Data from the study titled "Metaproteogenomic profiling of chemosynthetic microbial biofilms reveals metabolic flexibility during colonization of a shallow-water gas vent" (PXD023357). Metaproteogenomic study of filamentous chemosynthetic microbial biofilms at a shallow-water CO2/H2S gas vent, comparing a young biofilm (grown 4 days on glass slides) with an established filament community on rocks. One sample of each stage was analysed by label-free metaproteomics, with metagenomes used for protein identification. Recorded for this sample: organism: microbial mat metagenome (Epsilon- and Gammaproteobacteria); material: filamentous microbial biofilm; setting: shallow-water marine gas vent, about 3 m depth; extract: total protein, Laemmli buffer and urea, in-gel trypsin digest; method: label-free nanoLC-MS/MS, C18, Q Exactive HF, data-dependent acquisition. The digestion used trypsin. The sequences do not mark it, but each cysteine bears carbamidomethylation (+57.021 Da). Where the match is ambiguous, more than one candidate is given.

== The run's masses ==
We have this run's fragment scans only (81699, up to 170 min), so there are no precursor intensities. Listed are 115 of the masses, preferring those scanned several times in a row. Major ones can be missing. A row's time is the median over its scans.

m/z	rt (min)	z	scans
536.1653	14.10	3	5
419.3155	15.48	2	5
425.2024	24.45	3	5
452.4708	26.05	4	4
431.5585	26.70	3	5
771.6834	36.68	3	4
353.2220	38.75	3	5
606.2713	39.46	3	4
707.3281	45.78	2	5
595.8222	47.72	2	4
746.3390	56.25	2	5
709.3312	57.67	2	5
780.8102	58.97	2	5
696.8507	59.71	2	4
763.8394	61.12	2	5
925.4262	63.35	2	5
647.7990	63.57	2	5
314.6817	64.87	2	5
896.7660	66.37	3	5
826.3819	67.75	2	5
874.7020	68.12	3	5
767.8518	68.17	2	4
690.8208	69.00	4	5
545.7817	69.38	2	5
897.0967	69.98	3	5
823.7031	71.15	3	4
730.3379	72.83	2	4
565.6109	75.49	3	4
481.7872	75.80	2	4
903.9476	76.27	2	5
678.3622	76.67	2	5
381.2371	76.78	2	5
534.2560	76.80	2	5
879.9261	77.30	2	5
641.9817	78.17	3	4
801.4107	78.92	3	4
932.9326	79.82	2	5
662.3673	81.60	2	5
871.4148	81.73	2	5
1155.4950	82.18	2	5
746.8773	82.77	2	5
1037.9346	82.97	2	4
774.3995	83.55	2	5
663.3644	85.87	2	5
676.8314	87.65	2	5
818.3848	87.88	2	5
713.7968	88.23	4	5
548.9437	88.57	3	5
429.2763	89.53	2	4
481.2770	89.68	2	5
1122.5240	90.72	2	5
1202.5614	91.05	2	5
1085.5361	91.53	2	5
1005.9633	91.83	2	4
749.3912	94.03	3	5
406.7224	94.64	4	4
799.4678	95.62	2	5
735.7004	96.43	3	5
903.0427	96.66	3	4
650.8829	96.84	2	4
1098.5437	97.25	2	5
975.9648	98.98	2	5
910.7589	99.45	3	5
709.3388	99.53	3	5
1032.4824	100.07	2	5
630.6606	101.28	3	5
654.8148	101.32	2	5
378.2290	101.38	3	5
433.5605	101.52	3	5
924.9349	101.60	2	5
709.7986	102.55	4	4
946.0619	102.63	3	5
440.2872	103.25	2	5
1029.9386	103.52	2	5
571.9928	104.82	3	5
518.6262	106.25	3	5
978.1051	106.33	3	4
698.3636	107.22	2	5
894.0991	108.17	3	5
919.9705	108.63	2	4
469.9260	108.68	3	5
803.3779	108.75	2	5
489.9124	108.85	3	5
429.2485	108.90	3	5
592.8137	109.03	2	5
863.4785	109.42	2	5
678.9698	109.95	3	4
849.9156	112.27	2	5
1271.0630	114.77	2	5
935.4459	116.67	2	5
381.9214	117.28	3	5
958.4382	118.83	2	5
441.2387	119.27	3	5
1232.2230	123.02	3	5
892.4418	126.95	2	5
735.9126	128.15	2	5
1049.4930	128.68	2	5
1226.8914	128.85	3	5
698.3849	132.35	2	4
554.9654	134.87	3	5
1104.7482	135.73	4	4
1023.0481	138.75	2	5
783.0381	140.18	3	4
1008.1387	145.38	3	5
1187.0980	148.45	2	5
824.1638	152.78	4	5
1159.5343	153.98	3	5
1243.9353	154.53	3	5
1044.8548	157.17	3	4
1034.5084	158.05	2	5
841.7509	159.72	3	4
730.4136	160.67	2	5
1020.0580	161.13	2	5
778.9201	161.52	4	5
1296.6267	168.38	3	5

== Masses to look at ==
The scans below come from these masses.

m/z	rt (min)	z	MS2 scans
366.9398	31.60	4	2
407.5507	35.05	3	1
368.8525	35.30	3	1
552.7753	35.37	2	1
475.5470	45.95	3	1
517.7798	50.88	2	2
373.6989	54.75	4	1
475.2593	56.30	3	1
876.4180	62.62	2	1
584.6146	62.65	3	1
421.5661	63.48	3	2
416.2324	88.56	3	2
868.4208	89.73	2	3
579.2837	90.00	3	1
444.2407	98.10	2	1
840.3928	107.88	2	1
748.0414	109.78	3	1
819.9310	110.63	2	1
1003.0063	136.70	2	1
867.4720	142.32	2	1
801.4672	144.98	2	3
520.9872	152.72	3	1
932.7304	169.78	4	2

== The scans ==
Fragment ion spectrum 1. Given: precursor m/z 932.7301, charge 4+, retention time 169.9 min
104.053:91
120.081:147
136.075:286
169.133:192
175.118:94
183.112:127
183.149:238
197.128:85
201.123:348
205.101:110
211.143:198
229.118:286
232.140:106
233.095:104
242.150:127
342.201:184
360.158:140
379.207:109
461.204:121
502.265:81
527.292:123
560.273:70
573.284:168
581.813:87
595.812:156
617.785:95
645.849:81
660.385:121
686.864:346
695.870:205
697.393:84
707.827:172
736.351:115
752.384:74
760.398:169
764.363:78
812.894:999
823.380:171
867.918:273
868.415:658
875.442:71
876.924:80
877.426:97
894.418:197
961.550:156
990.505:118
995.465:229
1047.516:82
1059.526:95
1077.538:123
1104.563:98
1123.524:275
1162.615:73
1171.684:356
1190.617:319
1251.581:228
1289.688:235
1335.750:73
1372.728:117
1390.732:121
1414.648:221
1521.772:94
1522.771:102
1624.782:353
Best candidate: unknown

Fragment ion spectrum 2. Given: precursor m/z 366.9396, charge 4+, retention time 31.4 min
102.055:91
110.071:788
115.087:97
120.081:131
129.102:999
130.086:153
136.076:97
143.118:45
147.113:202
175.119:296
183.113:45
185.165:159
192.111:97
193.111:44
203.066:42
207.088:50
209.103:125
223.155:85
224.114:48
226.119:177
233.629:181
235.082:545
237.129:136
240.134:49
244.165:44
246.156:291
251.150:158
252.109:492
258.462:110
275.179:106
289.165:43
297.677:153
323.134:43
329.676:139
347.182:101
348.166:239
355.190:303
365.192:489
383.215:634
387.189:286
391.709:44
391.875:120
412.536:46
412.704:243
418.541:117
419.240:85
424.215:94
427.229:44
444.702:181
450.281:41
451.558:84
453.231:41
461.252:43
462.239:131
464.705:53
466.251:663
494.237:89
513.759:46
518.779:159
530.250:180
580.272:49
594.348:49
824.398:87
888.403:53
Best candidate: LNHLVDDKM[Oxidation]HAR
Estimated probability: 99%
Could also be: -
Peak identities: 110.07 is imm. H, 175.12 is y1, 192.11 is y3++, 246.16 is y2, 258.46 is y6+++, 297.68 is y5-CH4SO++, 329.68 is y5++, 347.18 is b3-H2O, 348.17 is b3-NH3, 355.19 is y6-CH4SO++, 365.19 is b3, 383.22 is y3, 387.19 is y6++, 412.70 is y7-CH4SO++, 444.70 is y7++, 461.25 is b4-NH3, 462.24 is y8-CH4SO++, 466.25 is y4-CH4SO, 494.24 is y8++, 530.25 is y4, 594.35 is y5-CH4SO, 824.40 is y7-CH4SO, 888.40 is y7

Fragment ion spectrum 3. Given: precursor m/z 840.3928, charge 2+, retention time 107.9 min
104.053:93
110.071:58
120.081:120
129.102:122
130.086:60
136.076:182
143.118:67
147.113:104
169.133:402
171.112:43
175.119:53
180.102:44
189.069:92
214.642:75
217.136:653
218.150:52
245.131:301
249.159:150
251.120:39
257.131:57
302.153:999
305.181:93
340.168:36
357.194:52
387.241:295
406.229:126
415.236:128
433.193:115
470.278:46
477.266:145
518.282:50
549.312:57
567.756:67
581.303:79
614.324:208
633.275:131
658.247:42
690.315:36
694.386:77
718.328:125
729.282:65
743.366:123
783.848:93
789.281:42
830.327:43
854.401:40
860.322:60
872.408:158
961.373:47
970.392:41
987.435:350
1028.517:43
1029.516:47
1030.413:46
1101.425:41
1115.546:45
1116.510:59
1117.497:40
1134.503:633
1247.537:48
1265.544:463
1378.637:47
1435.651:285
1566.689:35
Best candidate: none found

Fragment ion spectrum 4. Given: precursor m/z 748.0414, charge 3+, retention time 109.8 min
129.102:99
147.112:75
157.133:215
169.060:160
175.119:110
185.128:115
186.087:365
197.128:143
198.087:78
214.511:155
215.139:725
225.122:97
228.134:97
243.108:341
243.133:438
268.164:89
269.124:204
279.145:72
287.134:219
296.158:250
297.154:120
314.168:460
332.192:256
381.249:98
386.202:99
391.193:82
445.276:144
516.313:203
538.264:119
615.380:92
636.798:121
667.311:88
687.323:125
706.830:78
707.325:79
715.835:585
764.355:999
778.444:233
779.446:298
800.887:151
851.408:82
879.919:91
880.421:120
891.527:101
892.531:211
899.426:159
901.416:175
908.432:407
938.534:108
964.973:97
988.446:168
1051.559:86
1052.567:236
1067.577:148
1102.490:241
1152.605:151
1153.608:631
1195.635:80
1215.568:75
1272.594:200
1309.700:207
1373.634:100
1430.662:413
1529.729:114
Best candidate: EIAIGGTAVGTGLNSHPEFSER
Estimated probability: 50%
Could also be: EIAIGGTAVGTGINSHPEFSER (confidence 50%)
Peak identities (first sequence): 157.13 is internal IA-CO, 175.12 is y1, 185.13 is internal IA, 215.14 is a2, 225.12 is b2-H2O, 228.13 is internal LN, 243.13 is b2, 287.13 is y2-NH3, 296.16 is b3-H2O, 314.17 is b3, 386.20 is internal TGLN, 391.19 is y3, 538.26 is y4, 636.80 is y11++, 687.32 is y12++, 706.83 is y13-H2O++, 707.33 is y13-NH3++, 715.84 is y13++, 764.36 is y6, 800.89 is y15++, 851.41 is y16++, 879.92 is y17++, 880.42 is y17++ iso1, 899.43 is y18-H2O++, 901.42 is y7, 908.43 is y18++, 964.97 is y19++, 988.45 is y8, 1102.49 is y9, 1215.57 is y10, 1272.59 is y11, 1373.63 is y12, 1430.66 is y13, 1529.73 is y14
Likely also present: GQGVTCIYVAIGQK (2+, m/z 747.39): 147.11 is y1, 186.09 is b2, 243.11 is b3, 332.19 is y3, 445.28 is y4, 516.31 is y5, 615.38 is y6, 778.44 is y7, 891.53 is y8, 1051.56 is y9, 1152.61 is y10

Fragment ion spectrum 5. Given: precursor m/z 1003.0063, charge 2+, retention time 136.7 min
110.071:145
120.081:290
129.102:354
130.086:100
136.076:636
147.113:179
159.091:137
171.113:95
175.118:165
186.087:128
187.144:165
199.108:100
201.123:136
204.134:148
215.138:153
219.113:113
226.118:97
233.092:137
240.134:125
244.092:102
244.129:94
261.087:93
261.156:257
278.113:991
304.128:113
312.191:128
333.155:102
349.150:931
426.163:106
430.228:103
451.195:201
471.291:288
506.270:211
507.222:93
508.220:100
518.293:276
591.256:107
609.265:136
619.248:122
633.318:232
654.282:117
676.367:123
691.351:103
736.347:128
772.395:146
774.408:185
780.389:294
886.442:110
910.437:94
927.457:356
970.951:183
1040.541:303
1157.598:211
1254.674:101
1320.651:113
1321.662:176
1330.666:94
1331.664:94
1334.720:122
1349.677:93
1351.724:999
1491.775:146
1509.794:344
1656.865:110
Best candidate: no peptide assigned

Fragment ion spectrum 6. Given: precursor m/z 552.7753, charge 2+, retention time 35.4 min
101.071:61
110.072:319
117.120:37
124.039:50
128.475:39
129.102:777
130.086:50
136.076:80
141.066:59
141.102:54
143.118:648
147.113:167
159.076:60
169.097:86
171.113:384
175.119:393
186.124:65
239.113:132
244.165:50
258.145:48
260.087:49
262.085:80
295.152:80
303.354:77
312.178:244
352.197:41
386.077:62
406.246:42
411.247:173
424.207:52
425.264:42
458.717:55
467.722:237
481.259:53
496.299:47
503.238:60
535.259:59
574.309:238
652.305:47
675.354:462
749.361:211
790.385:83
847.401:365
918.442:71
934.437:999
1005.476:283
Best candidate: VASGDTYVHR
Estimated probability: 99%
Could also be: -
Peak identities: 110.07 is imm. H, 136.08 is imm. Y, 141.07 is internal AS-H2O, 143.12 is a2, 159.08 is internal AS, 171.11 is b2, 175.12 is y1, 258.15 is b3, 260.09 is internal SGD, 295.15 is y2-NH3, 312.18 is y2, 411.25 is y3, 424.21 is y7++, 458.72 is y8-H2O++, 467.72 is y8++, 503.24 is y9++, 574.31 is y4, 675.35 is y5, 790.39 is y6, 847.40 is y7, 934.44 is y8, 1005.48 is y9

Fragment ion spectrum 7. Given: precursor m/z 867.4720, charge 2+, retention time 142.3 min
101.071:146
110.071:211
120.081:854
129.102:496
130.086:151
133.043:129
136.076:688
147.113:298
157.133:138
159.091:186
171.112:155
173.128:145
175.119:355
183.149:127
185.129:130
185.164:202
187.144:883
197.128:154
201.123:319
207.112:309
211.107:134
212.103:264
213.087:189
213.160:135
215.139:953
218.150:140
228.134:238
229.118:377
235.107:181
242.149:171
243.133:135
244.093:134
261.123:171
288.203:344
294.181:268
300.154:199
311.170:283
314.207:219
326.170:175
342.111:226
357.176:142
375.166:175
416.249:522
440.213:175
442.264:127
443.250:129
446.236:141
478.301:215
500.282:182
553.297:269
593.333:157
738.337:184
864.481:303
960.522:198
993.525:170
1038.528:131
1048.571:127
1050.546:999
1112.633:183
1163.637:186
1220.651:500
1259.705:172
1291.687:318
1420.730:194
Best candidate: TIVEAGIGEGTIDAIFK
Estimated probability: 99%
Could also be: -
Peak identities: 120.08 is imm. F, 129.10 is y1-H2O, 130.09 is y1-NH3, 147.11 is y1, 157.13 is internal AI-CO, 171.11 is internal GI, 185.13 is internal AI, 185.16 is internal IV-CO, 187.14 is a2, 197.13 is b2-H2O, 201.12 is internal VE-CO, 211.11 is internal VE-H2O, 213.16 is internal IV, 215.14 is b2, 228.13 is internal GIG, 229.12 is internal VE, 242.15 is internal AGI, 244.09 is internal GEG, 294.18 is y2, 300.15 is internal VEA, 314.21 is b3, 357.18 is internal VEAG, 443.25 is b4, 478.30 is y4, 553.30 is b6-H2O, 593.33 is y5, 864.48 is y8, 993.53 is y9, 1050.55 is y10, 1163.64 is y11, 1220.65 is y12, 1291.69 is y13, 1420.73 is y14

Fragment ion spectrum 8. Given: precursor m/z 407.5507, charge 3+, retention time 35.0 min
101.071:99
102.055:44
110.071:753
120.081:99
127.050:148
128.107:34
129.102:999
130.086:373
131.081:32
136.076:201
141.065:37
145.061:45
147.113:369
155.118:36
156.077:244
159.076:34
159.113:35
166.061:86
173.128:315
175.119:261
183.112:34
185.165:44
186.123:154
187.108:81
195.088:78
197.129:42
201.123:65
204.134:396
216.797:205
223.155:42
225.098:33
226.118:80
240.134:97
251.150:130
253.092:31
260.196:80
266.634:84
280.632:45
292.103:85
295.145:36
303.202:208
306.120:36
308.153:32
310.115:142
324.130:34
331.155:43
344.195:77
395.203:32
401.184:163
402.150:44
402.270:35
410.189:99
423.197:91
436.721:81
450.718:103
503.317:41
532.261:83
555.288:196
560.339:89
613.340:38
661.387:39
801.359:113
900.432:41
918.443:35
Best candidate: GDHLHTGTVVGK
Estimated probability: 99%
Could also be: -
Peak identities: 110.07 is imm. H, 129.10 is y1-H2O, 130.09 is y1-NH3, 131.08 is internal TG-CO, 141.07 is internal TG-H2O, 145.06 is a2, 147.11 is y1, 159.08 is internal TG, 173.13 is internal TV-CO, 183.11 is internal TV-H2O, 186.12 is y2-H2O, 187.11 is y2-NH3, 201.12 is internal TV, 204.13 is y2, 223.16 is internal HL-CO, 225.10 is internal DH-CO, 251.15 is internal HL, 253.09 is internal DH, 280.63 is b5++, 292.10 is b3-H2O, 303.20 is y3, 310.12 is b3, 331.16 is b6++, 395.20 is a4, 401.18 is b8-H2O++, 402.27 is y4, 410.19 is b8++, 423.20 is b4, 450.72 is b9-H2O++, 503.32 is y5, 560.34 is y6, 661.39 is y7, 801.36 is b8-H2O, 900.43 is b9-H2O, 918.44 is b9

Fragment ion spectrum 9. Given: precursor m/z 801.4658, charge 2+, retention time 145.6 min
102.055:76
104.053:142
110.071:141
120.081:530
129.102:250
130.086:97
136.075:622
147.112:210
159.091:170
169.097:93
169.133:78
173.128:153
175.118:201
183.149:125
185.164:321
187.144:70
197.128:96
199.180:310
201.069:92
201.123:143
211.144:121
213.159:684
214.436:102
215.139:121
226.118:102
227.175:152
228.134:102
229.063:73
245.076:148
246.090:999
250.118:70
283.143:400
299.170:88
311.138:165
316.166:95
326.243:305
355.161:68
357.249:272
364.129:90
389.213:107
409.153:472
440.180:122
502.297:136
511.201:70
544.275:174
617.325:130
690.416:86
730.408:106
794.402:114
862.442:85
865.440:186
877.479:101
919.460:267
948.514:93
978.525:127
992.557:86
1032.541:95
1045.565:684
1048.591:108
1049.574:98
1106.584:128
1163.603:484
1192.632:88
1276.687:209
Best candidate: VLIIGGAIANFTDVAK
Estimated probability: 99%
Could also be: -
Peak identities: 120.08 is imm. F, 129.10 is y1-H2O, 130.09 is y1-NH3, 147.11 is y1, 185.16 is a2, 201.12 is y2-NH3, 213.16 is b2, 228.13 is internal IGG, 299.17 is internal IAN, 326.24 is b3, 794.40 is y7, 865.44 is y8, 978.53 is y9, 1032.54 is y10-NH3, 1106.58 is y11, 1163.60 is y12, 1276.69 is y13

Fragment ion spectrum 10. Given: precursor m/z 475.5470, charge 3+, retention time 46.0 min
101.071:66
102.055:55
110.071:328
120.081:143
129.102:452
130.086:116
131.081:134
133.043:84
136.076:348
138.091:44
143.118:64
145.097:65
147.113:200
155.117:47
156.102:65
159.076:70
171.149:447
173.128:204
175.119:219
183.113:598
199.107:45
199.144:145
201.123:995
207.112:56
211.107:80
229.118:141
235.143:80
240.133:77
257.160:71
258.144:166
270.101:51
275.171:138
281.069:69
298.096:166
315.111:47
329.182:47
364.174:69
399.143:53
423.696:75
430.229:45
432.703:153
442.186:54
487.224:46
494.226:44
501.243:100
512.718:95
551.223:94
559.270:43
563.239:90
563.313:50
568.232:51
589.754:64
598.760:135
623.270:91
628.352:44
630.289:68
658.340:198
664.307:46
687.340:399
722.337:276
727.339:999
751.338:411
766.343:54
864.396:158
Best candidate: EVATCHPEYYR
Estimated probability: 99%
Could also be: -
Peak identities: 102.06 is a1, 110.07 is imm. H, 133.04 is imm. C(cam), 136.08 is imm. Y, 175.12 is y1, 201.12 is a2, 211.11 is b2-H2O, 229.12 is b2, 270.10 is internal CH-CO, 298.10 is internal CH, 364.17 is y5++, 399.14 is internal TCH, 423.70 is y6-H2O++, 432.70 is y6++, 501.24 is y3, 512.72 is y7++, 563.24 is y8++, 589.75 is y9-H2O++, 598.76 is y9++, 630.29 is y4, 727.34 is y5, 864.40 is y6

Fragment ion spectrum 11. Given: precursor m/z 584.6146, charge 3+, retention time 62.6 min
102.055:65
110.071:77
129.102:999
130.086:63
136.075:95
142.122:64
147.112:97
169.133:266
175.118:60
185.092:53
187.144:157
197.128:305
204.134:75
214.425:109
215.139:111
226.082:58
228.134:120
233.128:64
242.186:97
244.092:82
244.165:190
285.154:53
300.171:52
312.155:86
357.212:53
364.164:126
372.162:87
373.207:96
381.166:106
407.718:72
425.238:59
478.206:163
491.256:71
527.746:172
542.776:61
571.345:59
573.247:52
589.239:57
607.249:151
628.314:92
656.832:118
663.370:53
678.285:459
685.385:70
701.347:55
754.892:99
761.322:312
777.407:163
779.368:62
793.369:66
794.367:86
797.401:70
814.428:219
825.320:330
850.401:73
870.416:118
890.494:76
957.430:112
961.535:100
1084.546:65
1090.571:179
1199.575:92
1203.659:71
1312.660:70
Best candidate: LKDTLNEIM[Oxidation]AENCGK
Estimated probability: 99%
Could also be: -
Peak identities: 102.06 is imm. E, 129.10 is y1-H2O, 130.09 is y1-NH3, 147.11 is y1, 204.13 is y2, 242.19 is b2, 357.21 is b3, 364.16 is y3, 407.72 is b7++, 478.21 is y4, 571.35 is b5, 589.24 is y5-H2O, 607.25 is y5, 678.29 is y6, 685.39 is b6, 761.32 is y7-CH4SO, 797.40 is b7-NH3, 814.43 is b7, 825.32 is y7

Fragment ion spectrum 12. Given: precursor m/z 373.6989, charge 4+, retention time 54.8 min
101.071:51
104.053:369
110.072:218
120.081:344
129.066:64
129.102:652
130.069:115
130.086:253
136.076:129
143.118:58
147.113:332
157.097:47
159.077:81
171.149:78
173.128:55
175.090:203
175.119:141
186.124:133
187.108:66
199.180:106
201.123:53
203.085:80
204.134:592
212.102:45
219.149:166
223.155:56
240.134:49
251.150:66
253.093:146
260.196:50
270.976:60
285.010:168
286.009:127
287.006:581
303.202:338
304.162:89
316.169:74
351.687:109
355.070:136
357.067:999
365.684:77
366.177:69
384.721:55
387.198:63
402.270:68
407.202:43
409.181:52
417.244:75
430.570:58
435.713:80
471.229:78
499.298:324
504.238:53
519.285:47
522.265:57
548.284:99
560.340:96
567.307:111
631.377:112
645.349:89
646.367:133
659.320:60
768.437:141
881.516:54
Best candidate: MAGVDHIHAGTVVGK
Estimated probability: 99%
Could also be: -
Peak identities: 104.05 is imm. M, 110.07 is imm. H, 129.10 is y1-H2O, 130.09 is y1-NH3, 147.11 is y1, 175.09 is a2, 186.12 is y2-H2O, 187.11 is y2-NH3, 203.09 is b2, 204.13 is y2, 303.20 is y3, 366.18 is internal DHI, 384.72 is y8++, 402.27 is y4, 409.18 is internal GVDH, 430.57 is y13+++, 560.34 is y6, 567.31 is y11++, 631.38 is y7, 645.35 is y13++, 768.44 is y8, 881.52 is y9

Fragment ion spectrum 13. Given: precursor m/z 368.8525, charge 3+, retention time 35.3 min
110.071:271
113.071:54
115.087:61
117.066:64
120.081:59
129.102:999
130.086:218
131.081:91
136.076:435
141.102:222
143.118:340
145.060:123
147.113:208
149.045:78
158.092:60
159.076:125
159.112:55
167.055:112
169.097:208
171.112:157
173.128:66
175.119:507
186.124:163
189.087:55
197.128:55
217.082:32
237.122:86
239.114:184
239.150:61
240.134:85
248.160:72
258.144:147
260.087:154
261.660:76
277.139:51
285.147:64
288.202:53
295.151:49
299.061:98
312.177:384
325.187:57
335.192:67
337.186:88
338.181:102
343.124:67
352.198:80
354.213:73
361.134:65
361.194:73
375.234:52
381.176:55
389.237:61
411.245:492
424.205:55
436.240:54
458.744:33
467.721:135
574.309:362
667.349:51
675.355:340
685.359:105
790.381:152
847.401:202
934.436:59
The same neutral mass as scan 6, in a different charge state and at about the same time. Shared peaks include scan 6's y3, y4, y5, y6, y7, y7++, y8 and y8++.
Best candidate: VASGDTYVHR
Estimated probability: 99%
Could also be: -
Peak identities: 110.07 is imm. H, 117.07 is internal SG-CO, 131.08 is internal AS-CO, 136.08 is imm. Y, 143.12 is a2, 145.06 is internal SG, 158.09 is y1-NH3, 159.08 is internal AS, 171.11 is b2, 175.12 is y1, 189.09 is internal DT-CO, 217.08 is internal DT, 240.13 is b3-H2O, 258.14 is b3, 260.09 is internal SGD, 295.15 is y2-NH3, 312.18 is y2, 338.18 is y5++, 361.13 is internal SGDT, 411.25 is y3, 424.21 is y7++, 467.72 is y8++, 574.31 is y4, 675.36 is y5, 790.38 is y6, 847.40 is y7, 934.44 is y8

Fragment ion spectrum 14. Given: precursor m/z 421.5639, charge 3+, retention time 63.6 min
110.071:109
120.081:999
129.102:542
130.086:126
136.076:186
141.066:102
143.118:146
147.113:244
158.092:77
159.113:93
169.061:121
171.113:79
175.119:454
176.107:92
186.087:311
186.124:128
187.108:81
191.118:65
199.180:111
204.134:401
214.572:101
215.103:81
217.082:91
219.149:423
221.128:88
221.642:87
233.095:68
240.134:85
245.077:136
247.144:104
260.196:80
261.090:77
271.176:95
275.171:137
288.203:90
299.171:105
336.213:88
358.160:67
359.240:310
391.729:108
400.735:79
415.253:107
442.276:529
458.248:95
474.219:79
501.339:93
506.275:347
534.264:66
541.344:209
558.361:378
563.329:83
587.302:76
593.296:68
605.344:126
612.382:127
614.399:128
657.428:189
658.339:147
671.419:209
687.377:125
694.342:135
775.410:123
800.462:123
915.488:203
Best candidate: TKDEIAVM[Oxidation]ALR
Estimated probability: 98%
Could also be: -
Peak identities: 158.09 is y1-NH3, 175.12 is y1, 271.18 is y2-NH3, 288.20 is y2, 359.24 is y3, 442.28 is y4-CH4SO, 474.22 is b4, 506.28 is y4, 541.34 is y5-CH4SO, 587.30 is b5, 605.34 is y5, 612.38 is y6-CH4SO, 658.34 is b6

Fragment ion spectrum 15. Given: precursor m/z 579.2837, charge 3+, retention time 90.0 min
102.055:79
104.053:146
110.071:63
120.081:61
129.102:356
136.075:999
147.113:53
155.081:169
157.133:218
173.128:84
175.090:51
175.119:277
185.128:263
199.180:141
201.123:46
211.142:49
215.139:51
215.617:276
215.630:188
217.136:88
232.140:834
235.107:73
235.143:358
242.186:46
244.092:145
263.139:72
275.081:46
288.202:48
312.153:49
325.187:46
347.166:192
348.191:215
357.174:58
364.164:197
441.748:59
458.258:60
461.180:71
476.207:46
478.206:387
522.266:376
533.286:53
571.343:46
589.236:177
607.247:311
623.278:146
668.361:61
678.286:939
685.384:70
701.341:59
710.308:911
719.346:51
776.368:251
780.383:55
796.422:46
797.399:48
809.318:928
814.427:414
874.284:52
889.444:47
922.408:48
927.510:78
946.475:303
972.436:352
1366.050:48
Relative to scan 11, the neutral mass is about 15.99 Da lighter. Shared peaks include that scan's b5, b6, b7, y1, y3, y4, y5 and y6. Moved by the same mass: that scan's y7 to 809.32.
Best candidate: LKDTLNEIMAENCGK
Estimated probability: 99%
Could also be: -
Peak identities: 102.06 is imm. E, 104.05 is imm. M, 129.10 is y1-H2O, 147.11 is y1, 242.19 is b2, 357.17 is internal LNE, 364.16 is y3, 458.26 is b4, 461.18 is y4-NH3, 478.21 is y4, 571.34 is b5, 589.24 is y5-H2O, 607.25 is y5, 668.36 is b6-NH3, 678.29 is y6, 685.38 is b6, 796.42 is b7-H2O, 797.40 is b7-NH3, 809.32 is y7, 814.43 is b7, 922.41 is y8, 927.51 is b8

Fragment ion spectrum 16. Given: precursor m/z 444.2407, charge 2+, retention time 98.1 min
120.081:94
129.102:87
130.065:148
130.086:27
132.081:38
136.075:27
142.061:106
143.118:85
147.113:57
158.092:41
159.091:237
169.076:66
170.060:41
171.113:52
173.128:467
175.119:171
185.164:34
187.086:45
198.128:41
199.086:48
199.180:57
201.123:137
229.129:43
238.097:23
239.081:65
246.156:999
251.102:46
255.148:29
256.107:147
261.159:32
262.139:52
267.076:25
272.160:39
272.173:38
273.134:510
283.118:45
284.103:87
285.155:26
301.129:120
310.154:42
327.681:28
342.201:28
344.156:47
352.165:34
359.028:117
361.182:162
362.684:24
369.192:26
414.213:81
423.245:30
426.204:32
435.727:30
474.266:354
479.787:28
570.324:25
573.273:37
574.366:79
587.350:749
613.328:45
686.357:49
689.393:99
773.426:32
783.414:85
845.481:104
Best candidate: NWLIDAR
Estimated probability: 95%
Could also be: -
Peak identities: 158.09 is y1-NH3, 159.09 is imm. W, 175.12 is y1, 229.13 is y2-NH3, 246.16 is y2, 273.13 is a2, 283.12 is b2-H2O, 284.10 is b2-NH3, 301.13 is b2, 342.20 is internal LID, 344.16 is y3-NH3, 361.18 is y3, 414.21 is b3, 435.73 is precursor-NH3++, 474.27 is y4, 570.32 is y5-NH3, 587.35 is y5, 773.43 is y6

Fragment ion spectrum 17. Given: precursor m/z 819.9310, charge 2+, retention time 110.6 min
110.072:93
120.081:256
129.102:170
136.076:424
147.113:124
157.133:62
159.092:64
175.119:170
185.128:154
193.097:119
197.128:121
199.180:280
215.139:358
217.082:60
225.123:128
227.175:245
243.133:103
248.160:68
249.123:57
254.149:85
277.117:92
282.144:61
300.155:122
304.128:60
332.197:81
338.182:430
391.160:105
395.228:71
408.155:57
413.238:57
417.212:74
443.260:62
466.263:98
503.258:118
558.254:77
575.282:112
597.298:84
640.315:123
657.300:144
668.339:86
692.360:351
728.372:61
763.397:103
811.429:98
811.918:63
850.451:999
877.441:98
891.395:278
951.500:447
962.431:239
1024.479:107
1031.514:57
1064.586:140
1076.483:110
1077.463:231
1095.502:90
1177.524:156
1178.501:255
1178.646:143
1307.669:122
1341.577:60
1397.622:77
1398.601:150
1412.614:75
Best candidate: IAFENLTPLHAQER
Estimated probability: 99%
Could also be: -
Peak identities: 110.07 is imm. H, 120.08 is imm. F, 157.13 is a2, 175.12 is y1, 185.13 is b2, 332.20 is b3, 391.16 is internal FEN, 417.21 is y7-NH3++, 503.26 is y4, 558.25 is b5-NH3, 575.28 is b5, 640.32 is y5, 763.40 is y13++, 850.45 is y7, 951.50 is y8, 1064.59 is y9, 1307.67 is y11
Likely also present: EIGYTNAAYGFDYR (2+, m/z 820.37): 243.13 is b2, 300.16 is b3, 338.18 is y2, 657.30 is y5, 891.40 is y7, 962.43 is y8, 1076.48 is y9, 1177.52 is y10

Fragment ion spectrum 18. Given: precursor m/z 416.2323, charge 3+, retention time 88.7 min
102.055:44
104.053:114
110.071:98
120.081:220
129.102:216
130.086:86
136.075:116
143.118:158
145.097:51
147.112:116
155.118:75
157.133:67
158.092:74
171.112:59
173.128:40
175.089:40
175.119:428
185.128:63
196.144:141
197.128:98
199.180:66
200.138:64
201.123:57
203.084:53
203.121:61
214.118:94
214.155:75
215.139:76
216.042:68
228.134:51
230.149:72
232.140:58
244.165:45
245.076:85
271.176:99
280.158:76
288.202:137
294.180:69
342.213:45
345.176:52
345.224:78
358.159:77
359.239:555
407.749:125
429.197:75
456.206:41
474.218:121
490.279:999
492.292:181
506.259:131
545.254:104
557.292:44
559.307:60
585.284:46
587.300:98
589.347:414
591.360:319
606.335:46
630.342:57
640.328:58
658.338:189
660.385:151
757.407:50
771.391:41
Against scan 14, this peptide measures about 15.99 Da lighter. Shared peaks include scan 14's b4, b5, b6, y1, y2 and y3. Moved by the same mass: scan 14's y4 to 490.28, y5 to 589.35.
Best candidate: TKDEIAVMALR
Estimated probability: 99%
Could also be: -
Peak identities: 102.06 is imm. E, 104.05 is imm. M, 143.12 is internal AV-CO, 157.13 is internal IA-CO, 158.09 is y1-NH3, 171.11 is internal AV, 175.09 is internal MA-CO, 175.12 is y1, 185.13 is internal IA, 203.08 is internal MA, 230.15 is b2, 245.08 is internal DE, 271.18 is y2-NH3, 288.20 is y2, 342.21 is y3-NH3, 345.18 is b3, 358.16 is internal DEI, 359.24 is y3, 429.20 is internal DEIA, 456.21 is b4-H2O, 474.22 is b4, 490.28 is y4, 559.31 is a5, 587.30 is b5, 589.35 is y5, 630.34 is a6, 640.33 is b6-H2O, 658.34 is b6, 660.39 is y6, 757.41 is b7

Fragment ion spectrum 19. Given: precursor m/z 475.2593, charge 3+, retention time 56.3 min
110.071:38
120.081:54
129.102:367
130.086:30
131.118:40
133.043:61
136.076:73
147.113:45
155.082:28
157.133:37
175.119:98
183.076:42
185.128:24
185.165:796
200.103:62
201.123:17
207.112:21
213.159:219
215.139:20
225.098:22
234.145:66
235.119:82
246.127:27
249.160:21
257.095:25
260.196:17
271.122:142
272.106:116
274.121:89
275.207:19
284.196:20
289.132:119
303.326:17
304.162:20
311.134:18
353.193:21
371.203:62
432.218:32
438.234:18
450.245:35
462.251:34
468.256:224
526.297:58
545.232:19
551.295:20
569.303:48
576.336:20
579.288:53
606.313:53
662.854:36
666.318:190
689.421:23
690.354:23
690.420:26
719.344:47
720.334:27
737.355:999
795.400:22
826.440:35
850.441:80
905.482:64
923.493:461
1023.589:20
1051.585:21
Best candidate: VLCKPGSITPHSK
Estimated probability: 90%
Could also be: -
Peak identities: 110.07 is imm. H, 129.10 is y1-H2O, 130.09 is y1-NH3, 133.04 is imm. C(cam), 147.11 is y1, 155.08 is internal PG, 185.17 is a2, 201.12 is internal SI, 213.16 is b2, 215.14 is internal IT, 225.10 is internal HS, 234.15 is y2, 235.12 is internal PH, 246.13 is internal LC-CO, 274.12 is internal LC, 289.13 is internal CK, 353.19 is y3-H2O, 371.20 is y3, 450.25 is y4-H2O, 462.25 is y9++, 468.26 is y4, 526.30 is y10++, 551.30 is y5-H2O, 569.30 is y5, 606.31 is y11++, 662.85 is y12++, 826.44 is y8, 905.48 is y9-H2O, 923.49 is y9, 1051.59 is y10

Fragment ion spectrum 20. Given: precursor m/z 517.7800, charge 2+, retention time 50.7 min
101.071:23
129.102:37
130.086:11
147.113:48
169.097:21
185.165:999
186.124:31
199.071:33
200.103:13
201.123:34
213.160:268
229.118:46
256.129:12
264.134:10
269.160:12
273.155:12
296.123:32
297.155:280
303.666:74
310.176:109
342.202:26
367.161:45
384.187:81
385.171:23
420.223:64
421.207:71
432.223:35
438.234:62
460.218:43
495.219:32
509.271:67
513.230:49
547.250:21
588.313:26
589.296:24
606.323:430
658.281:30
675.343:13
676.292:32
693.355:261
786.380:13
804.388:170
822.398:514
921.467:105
Best candidate: LVESPAQYK
Estimated probability: 99%
Could also be: -
Peak identities: 101.07 is imm. Q, 129.10 is y1-H2O, 130.09 is y1-NH3, 147.11 is y1, 169.10 is internal PA, 185.17 is a2, 200.10 is internal AQ, 201.12 is internal VE-CO, 213.16 is b2, 229.12 is internal VE, 256.13 is internal SPA, 297.16 is internal PAQ, 303.67 is y5++, 310.18 is y2, 342.20 is b3, 384.19 is internal SPAQ, 385.17 is internal ESPA, 420.22 is y3-H2O, 421.21 is y3-NH3, 438.23 is y3, 460.22 is internal PAQY, 509.27 is y4, 589.30 is y5-NH3, 606.32 is y5, 675.34 is y6-H2O, 693.36 is y6, 804.39 is y7-H2O, 822.40 is y7, 921.47 is y8

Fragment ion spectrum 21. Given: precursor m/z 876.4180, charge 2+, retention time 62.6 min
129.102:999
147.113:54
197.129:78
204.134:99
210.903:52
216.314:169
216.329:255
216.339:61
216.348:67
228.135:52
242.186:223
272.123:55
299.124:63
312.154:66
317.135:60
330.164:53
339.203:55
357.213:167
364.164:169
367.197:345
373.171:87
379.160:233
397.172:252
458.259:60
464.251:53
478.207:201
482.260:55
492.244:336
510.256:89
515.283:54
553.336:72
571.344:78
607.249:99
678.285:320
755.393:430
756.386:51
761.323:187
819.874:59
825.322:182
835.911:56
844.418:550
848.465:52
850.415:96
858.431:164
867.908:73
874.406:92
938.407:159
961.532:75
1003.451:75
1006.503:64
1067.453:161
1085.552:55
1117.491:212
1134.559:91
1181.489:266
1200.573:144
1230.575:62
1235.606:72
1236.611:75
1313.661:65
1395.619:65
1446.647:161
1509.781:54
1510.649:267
The same neutral mass as scan 11, in a different charge state and at about the same time. Shared peaks include that scan's b5, y1, y2, y3, y4, y5, y6 and y7.
Best candidate: LKDTLNEIM[Oxidation]AENCGK
Estimated probability: 99%
Could also be: -
Peak identities: 129.10 is y1-H2O, 147.11 is y1, 204.13 is y2, 242.19 is b2, 312.15 is internal DTL-H2O, 330.16 is internal DTL, 339.20 is b3-H2O, 357.21 is b3, 364.16 is y3, 458.26 is b4, 478.21 is y4, 553.34 is b5-H2O, 571.34 is b5, 607.25 is y5, 678.29 is y6, 761.32 is y7-CH4SO, 819.87 is y14++, 825.32 is y7, 844.42 is precursor-CH4SO++, 867.91 is precursor-NH3++, 874.41 is y8-CH4SO, 938.41 is y8, 1003.45 is y9-CH4SO, 1067.45 is y9, 1117.49 is y10-CH4SO, 1181.49 is y10, 1230.58 is y11-CH4SO, 1395.62 is y12, 1446.65 is y13-CH4SO, 1510.65 is y13

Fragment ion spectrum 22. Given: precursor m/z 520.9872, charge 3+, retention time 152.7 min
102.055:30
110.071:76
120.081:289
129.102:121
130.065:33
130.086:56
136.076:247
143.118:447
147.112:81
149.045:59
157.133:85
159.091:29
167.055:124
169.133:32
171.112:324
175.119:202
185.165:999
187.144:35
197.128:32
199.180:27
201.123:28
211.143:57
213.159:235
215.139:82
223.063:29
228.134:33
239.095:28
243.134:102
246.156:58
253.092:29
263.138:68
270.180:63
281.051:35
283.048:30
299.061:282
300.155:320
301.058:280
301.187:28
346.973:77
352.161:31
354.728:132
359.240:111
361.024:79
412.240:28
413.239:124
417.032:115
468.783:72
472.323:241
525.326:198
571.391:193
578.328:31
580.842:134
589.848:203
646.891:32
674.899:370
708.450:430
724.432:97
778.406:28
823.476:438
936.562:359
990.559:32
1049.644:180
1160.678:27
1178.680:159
Best candidate: LVGIELLDHVILAR
Estimated probability: 99%
Could also be: -
Peak identities: 102.06 is imm. E, 110.07 is imm. H, 143.12 is internal GI-CO, 171.11 is internal GI, 175.12 is y1, 185.17 is a2, 213.16 is b2, 215.14 is internal IE-CO, 243.13 is internal IE, 246.16 is y2, 253.09 is internal DH, 270.18 is b3, 300.16 is internal GIE, 352.16 is internal DHV, 354.73 is y6++, 359.24 is y3, 412.24 is y7++, 413.24 is internal GIEL, 468.78 is y8++, 472.32 is y4, 525.33 is y9++, 571.39 is y5, 580.84 is y10-H2O++, 589.85 is y10++, 674.90 is y12++, 708.45 is y6, 724.43 is y13++, 823.48 is y7, 936.56 is y8, 990.56 is b9, 1049.64 is y9, 1160.68 is y10-H2O, 1178.68 is y10

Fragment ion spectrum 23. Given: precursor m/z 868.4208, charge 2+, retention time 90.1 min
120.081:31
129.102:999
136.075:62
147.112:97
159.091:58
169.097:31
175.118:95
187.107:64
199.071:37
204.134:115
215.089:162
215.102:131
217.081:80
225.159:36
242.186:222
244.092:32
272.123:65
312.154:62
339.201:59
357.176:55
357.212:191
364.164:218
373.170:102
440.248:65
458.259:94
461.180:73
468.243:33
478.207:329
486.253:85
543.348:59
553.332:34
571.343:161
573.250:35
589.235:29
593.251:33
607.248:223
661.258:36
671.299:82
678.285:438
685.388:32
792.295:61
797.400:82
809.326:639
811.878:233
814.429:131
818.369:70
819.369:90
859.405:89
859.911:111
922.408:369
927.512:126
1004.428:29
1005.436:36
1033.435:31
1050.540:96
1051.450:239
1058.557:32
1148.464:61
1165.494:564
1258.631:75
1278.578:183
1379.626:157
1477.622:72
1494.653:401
Same neutral mass as scan 15, at another charge and at about the same time. Shared peaks include that scan's b8, y1, y3, y4, y5, y6, y7 and y8.
Best candidate: LKDTLNEIMAENCGK
Estimated probability: 99%
Could also be: -
Peak identities: 129.10 is y1-H2O, 147.11 is y1, 187.11 is y2-NH3, 199.07 is internal DT-H2O, 204.13 is y2, 217.08 is internal DT, 225.16 is b2-NH3, 242.19 is b2, 244.09 is internal NE, 339.20 is b3-H2O, 357.18 is internal LNE, 357.21 is b3, 364.16 is y3, 440.25 is b4-H2O, 458.26 is b4, 461.18 is y4-NH3, 478.21 is y4, 543.35 is a5, 553.33 is b5-H2O, 571.34 is b5, 589.24 is y5-H2O, 607.25 is y5, 661.26 is y6-NH3, 678.29 is y6, 685.39 is b6, 792.30 is y7-NH3, 797.40 is b7-NH3, 809.33 is y7, 811.88 is y14++, 814.43 is b7, 859.41 is precursor-H2O++, 859.91 is precursor-NH3++, 922.41 is y8, 927.51 is b8, 1033.44 is y9-H2O, 1051.45 is y9, 1058.56 is b9, 1148.46 is y10-NH3, 1165.49 is y10, 1258.63 is b11, 1278.58 is y11, 1379.63 is y12, 1477.62 is y13-NH3, 1494.65 is y13

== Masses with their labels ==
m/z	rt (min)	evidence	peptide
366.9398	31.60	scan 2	LNHLVDDKM[Oxidation]HAR
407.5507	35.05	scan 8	GDHLHTGTVVGK
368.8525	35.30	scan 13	VASGDTYVHR
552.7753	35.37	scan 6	VASGDTYVHR
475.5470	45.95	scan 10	EVATCHPEYYR
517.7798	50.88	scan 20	LVESPAQYK
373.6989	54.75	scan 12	MAGVDHIHAGTVVGK
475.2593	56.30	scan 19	VLCKPGSITPHSK
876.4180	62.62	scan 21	LKDTLNEIM[Oxidation]AENCGK
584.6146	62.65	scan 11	LKDTLNEIM[Oxidation]AENCGK
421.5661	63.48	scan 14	TKDEIAVM[Oxidation]ALR
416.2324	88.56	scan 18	TKDEIAVMALR
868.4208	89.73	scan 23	LKDTLNEIMAENCGK
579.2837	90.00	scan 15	LKDTLNEIMAENCGK
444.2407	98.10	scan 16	NWLIDAR
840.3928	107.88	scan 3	unassigned
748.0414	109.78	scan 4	EIAIGGTAVGTGLNSHPEFSER (I or L uncertain)
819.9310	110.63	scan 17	IAFENLTPLHAQER
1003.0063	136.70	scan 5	unassigned
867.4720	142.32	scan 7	TIVEAGIGEGTIDAIFK
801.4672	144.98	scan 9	VLIIGGAIANFTDVAK
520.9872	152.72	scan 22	LVGIELLDHVILAR
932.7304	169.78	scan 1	unassigned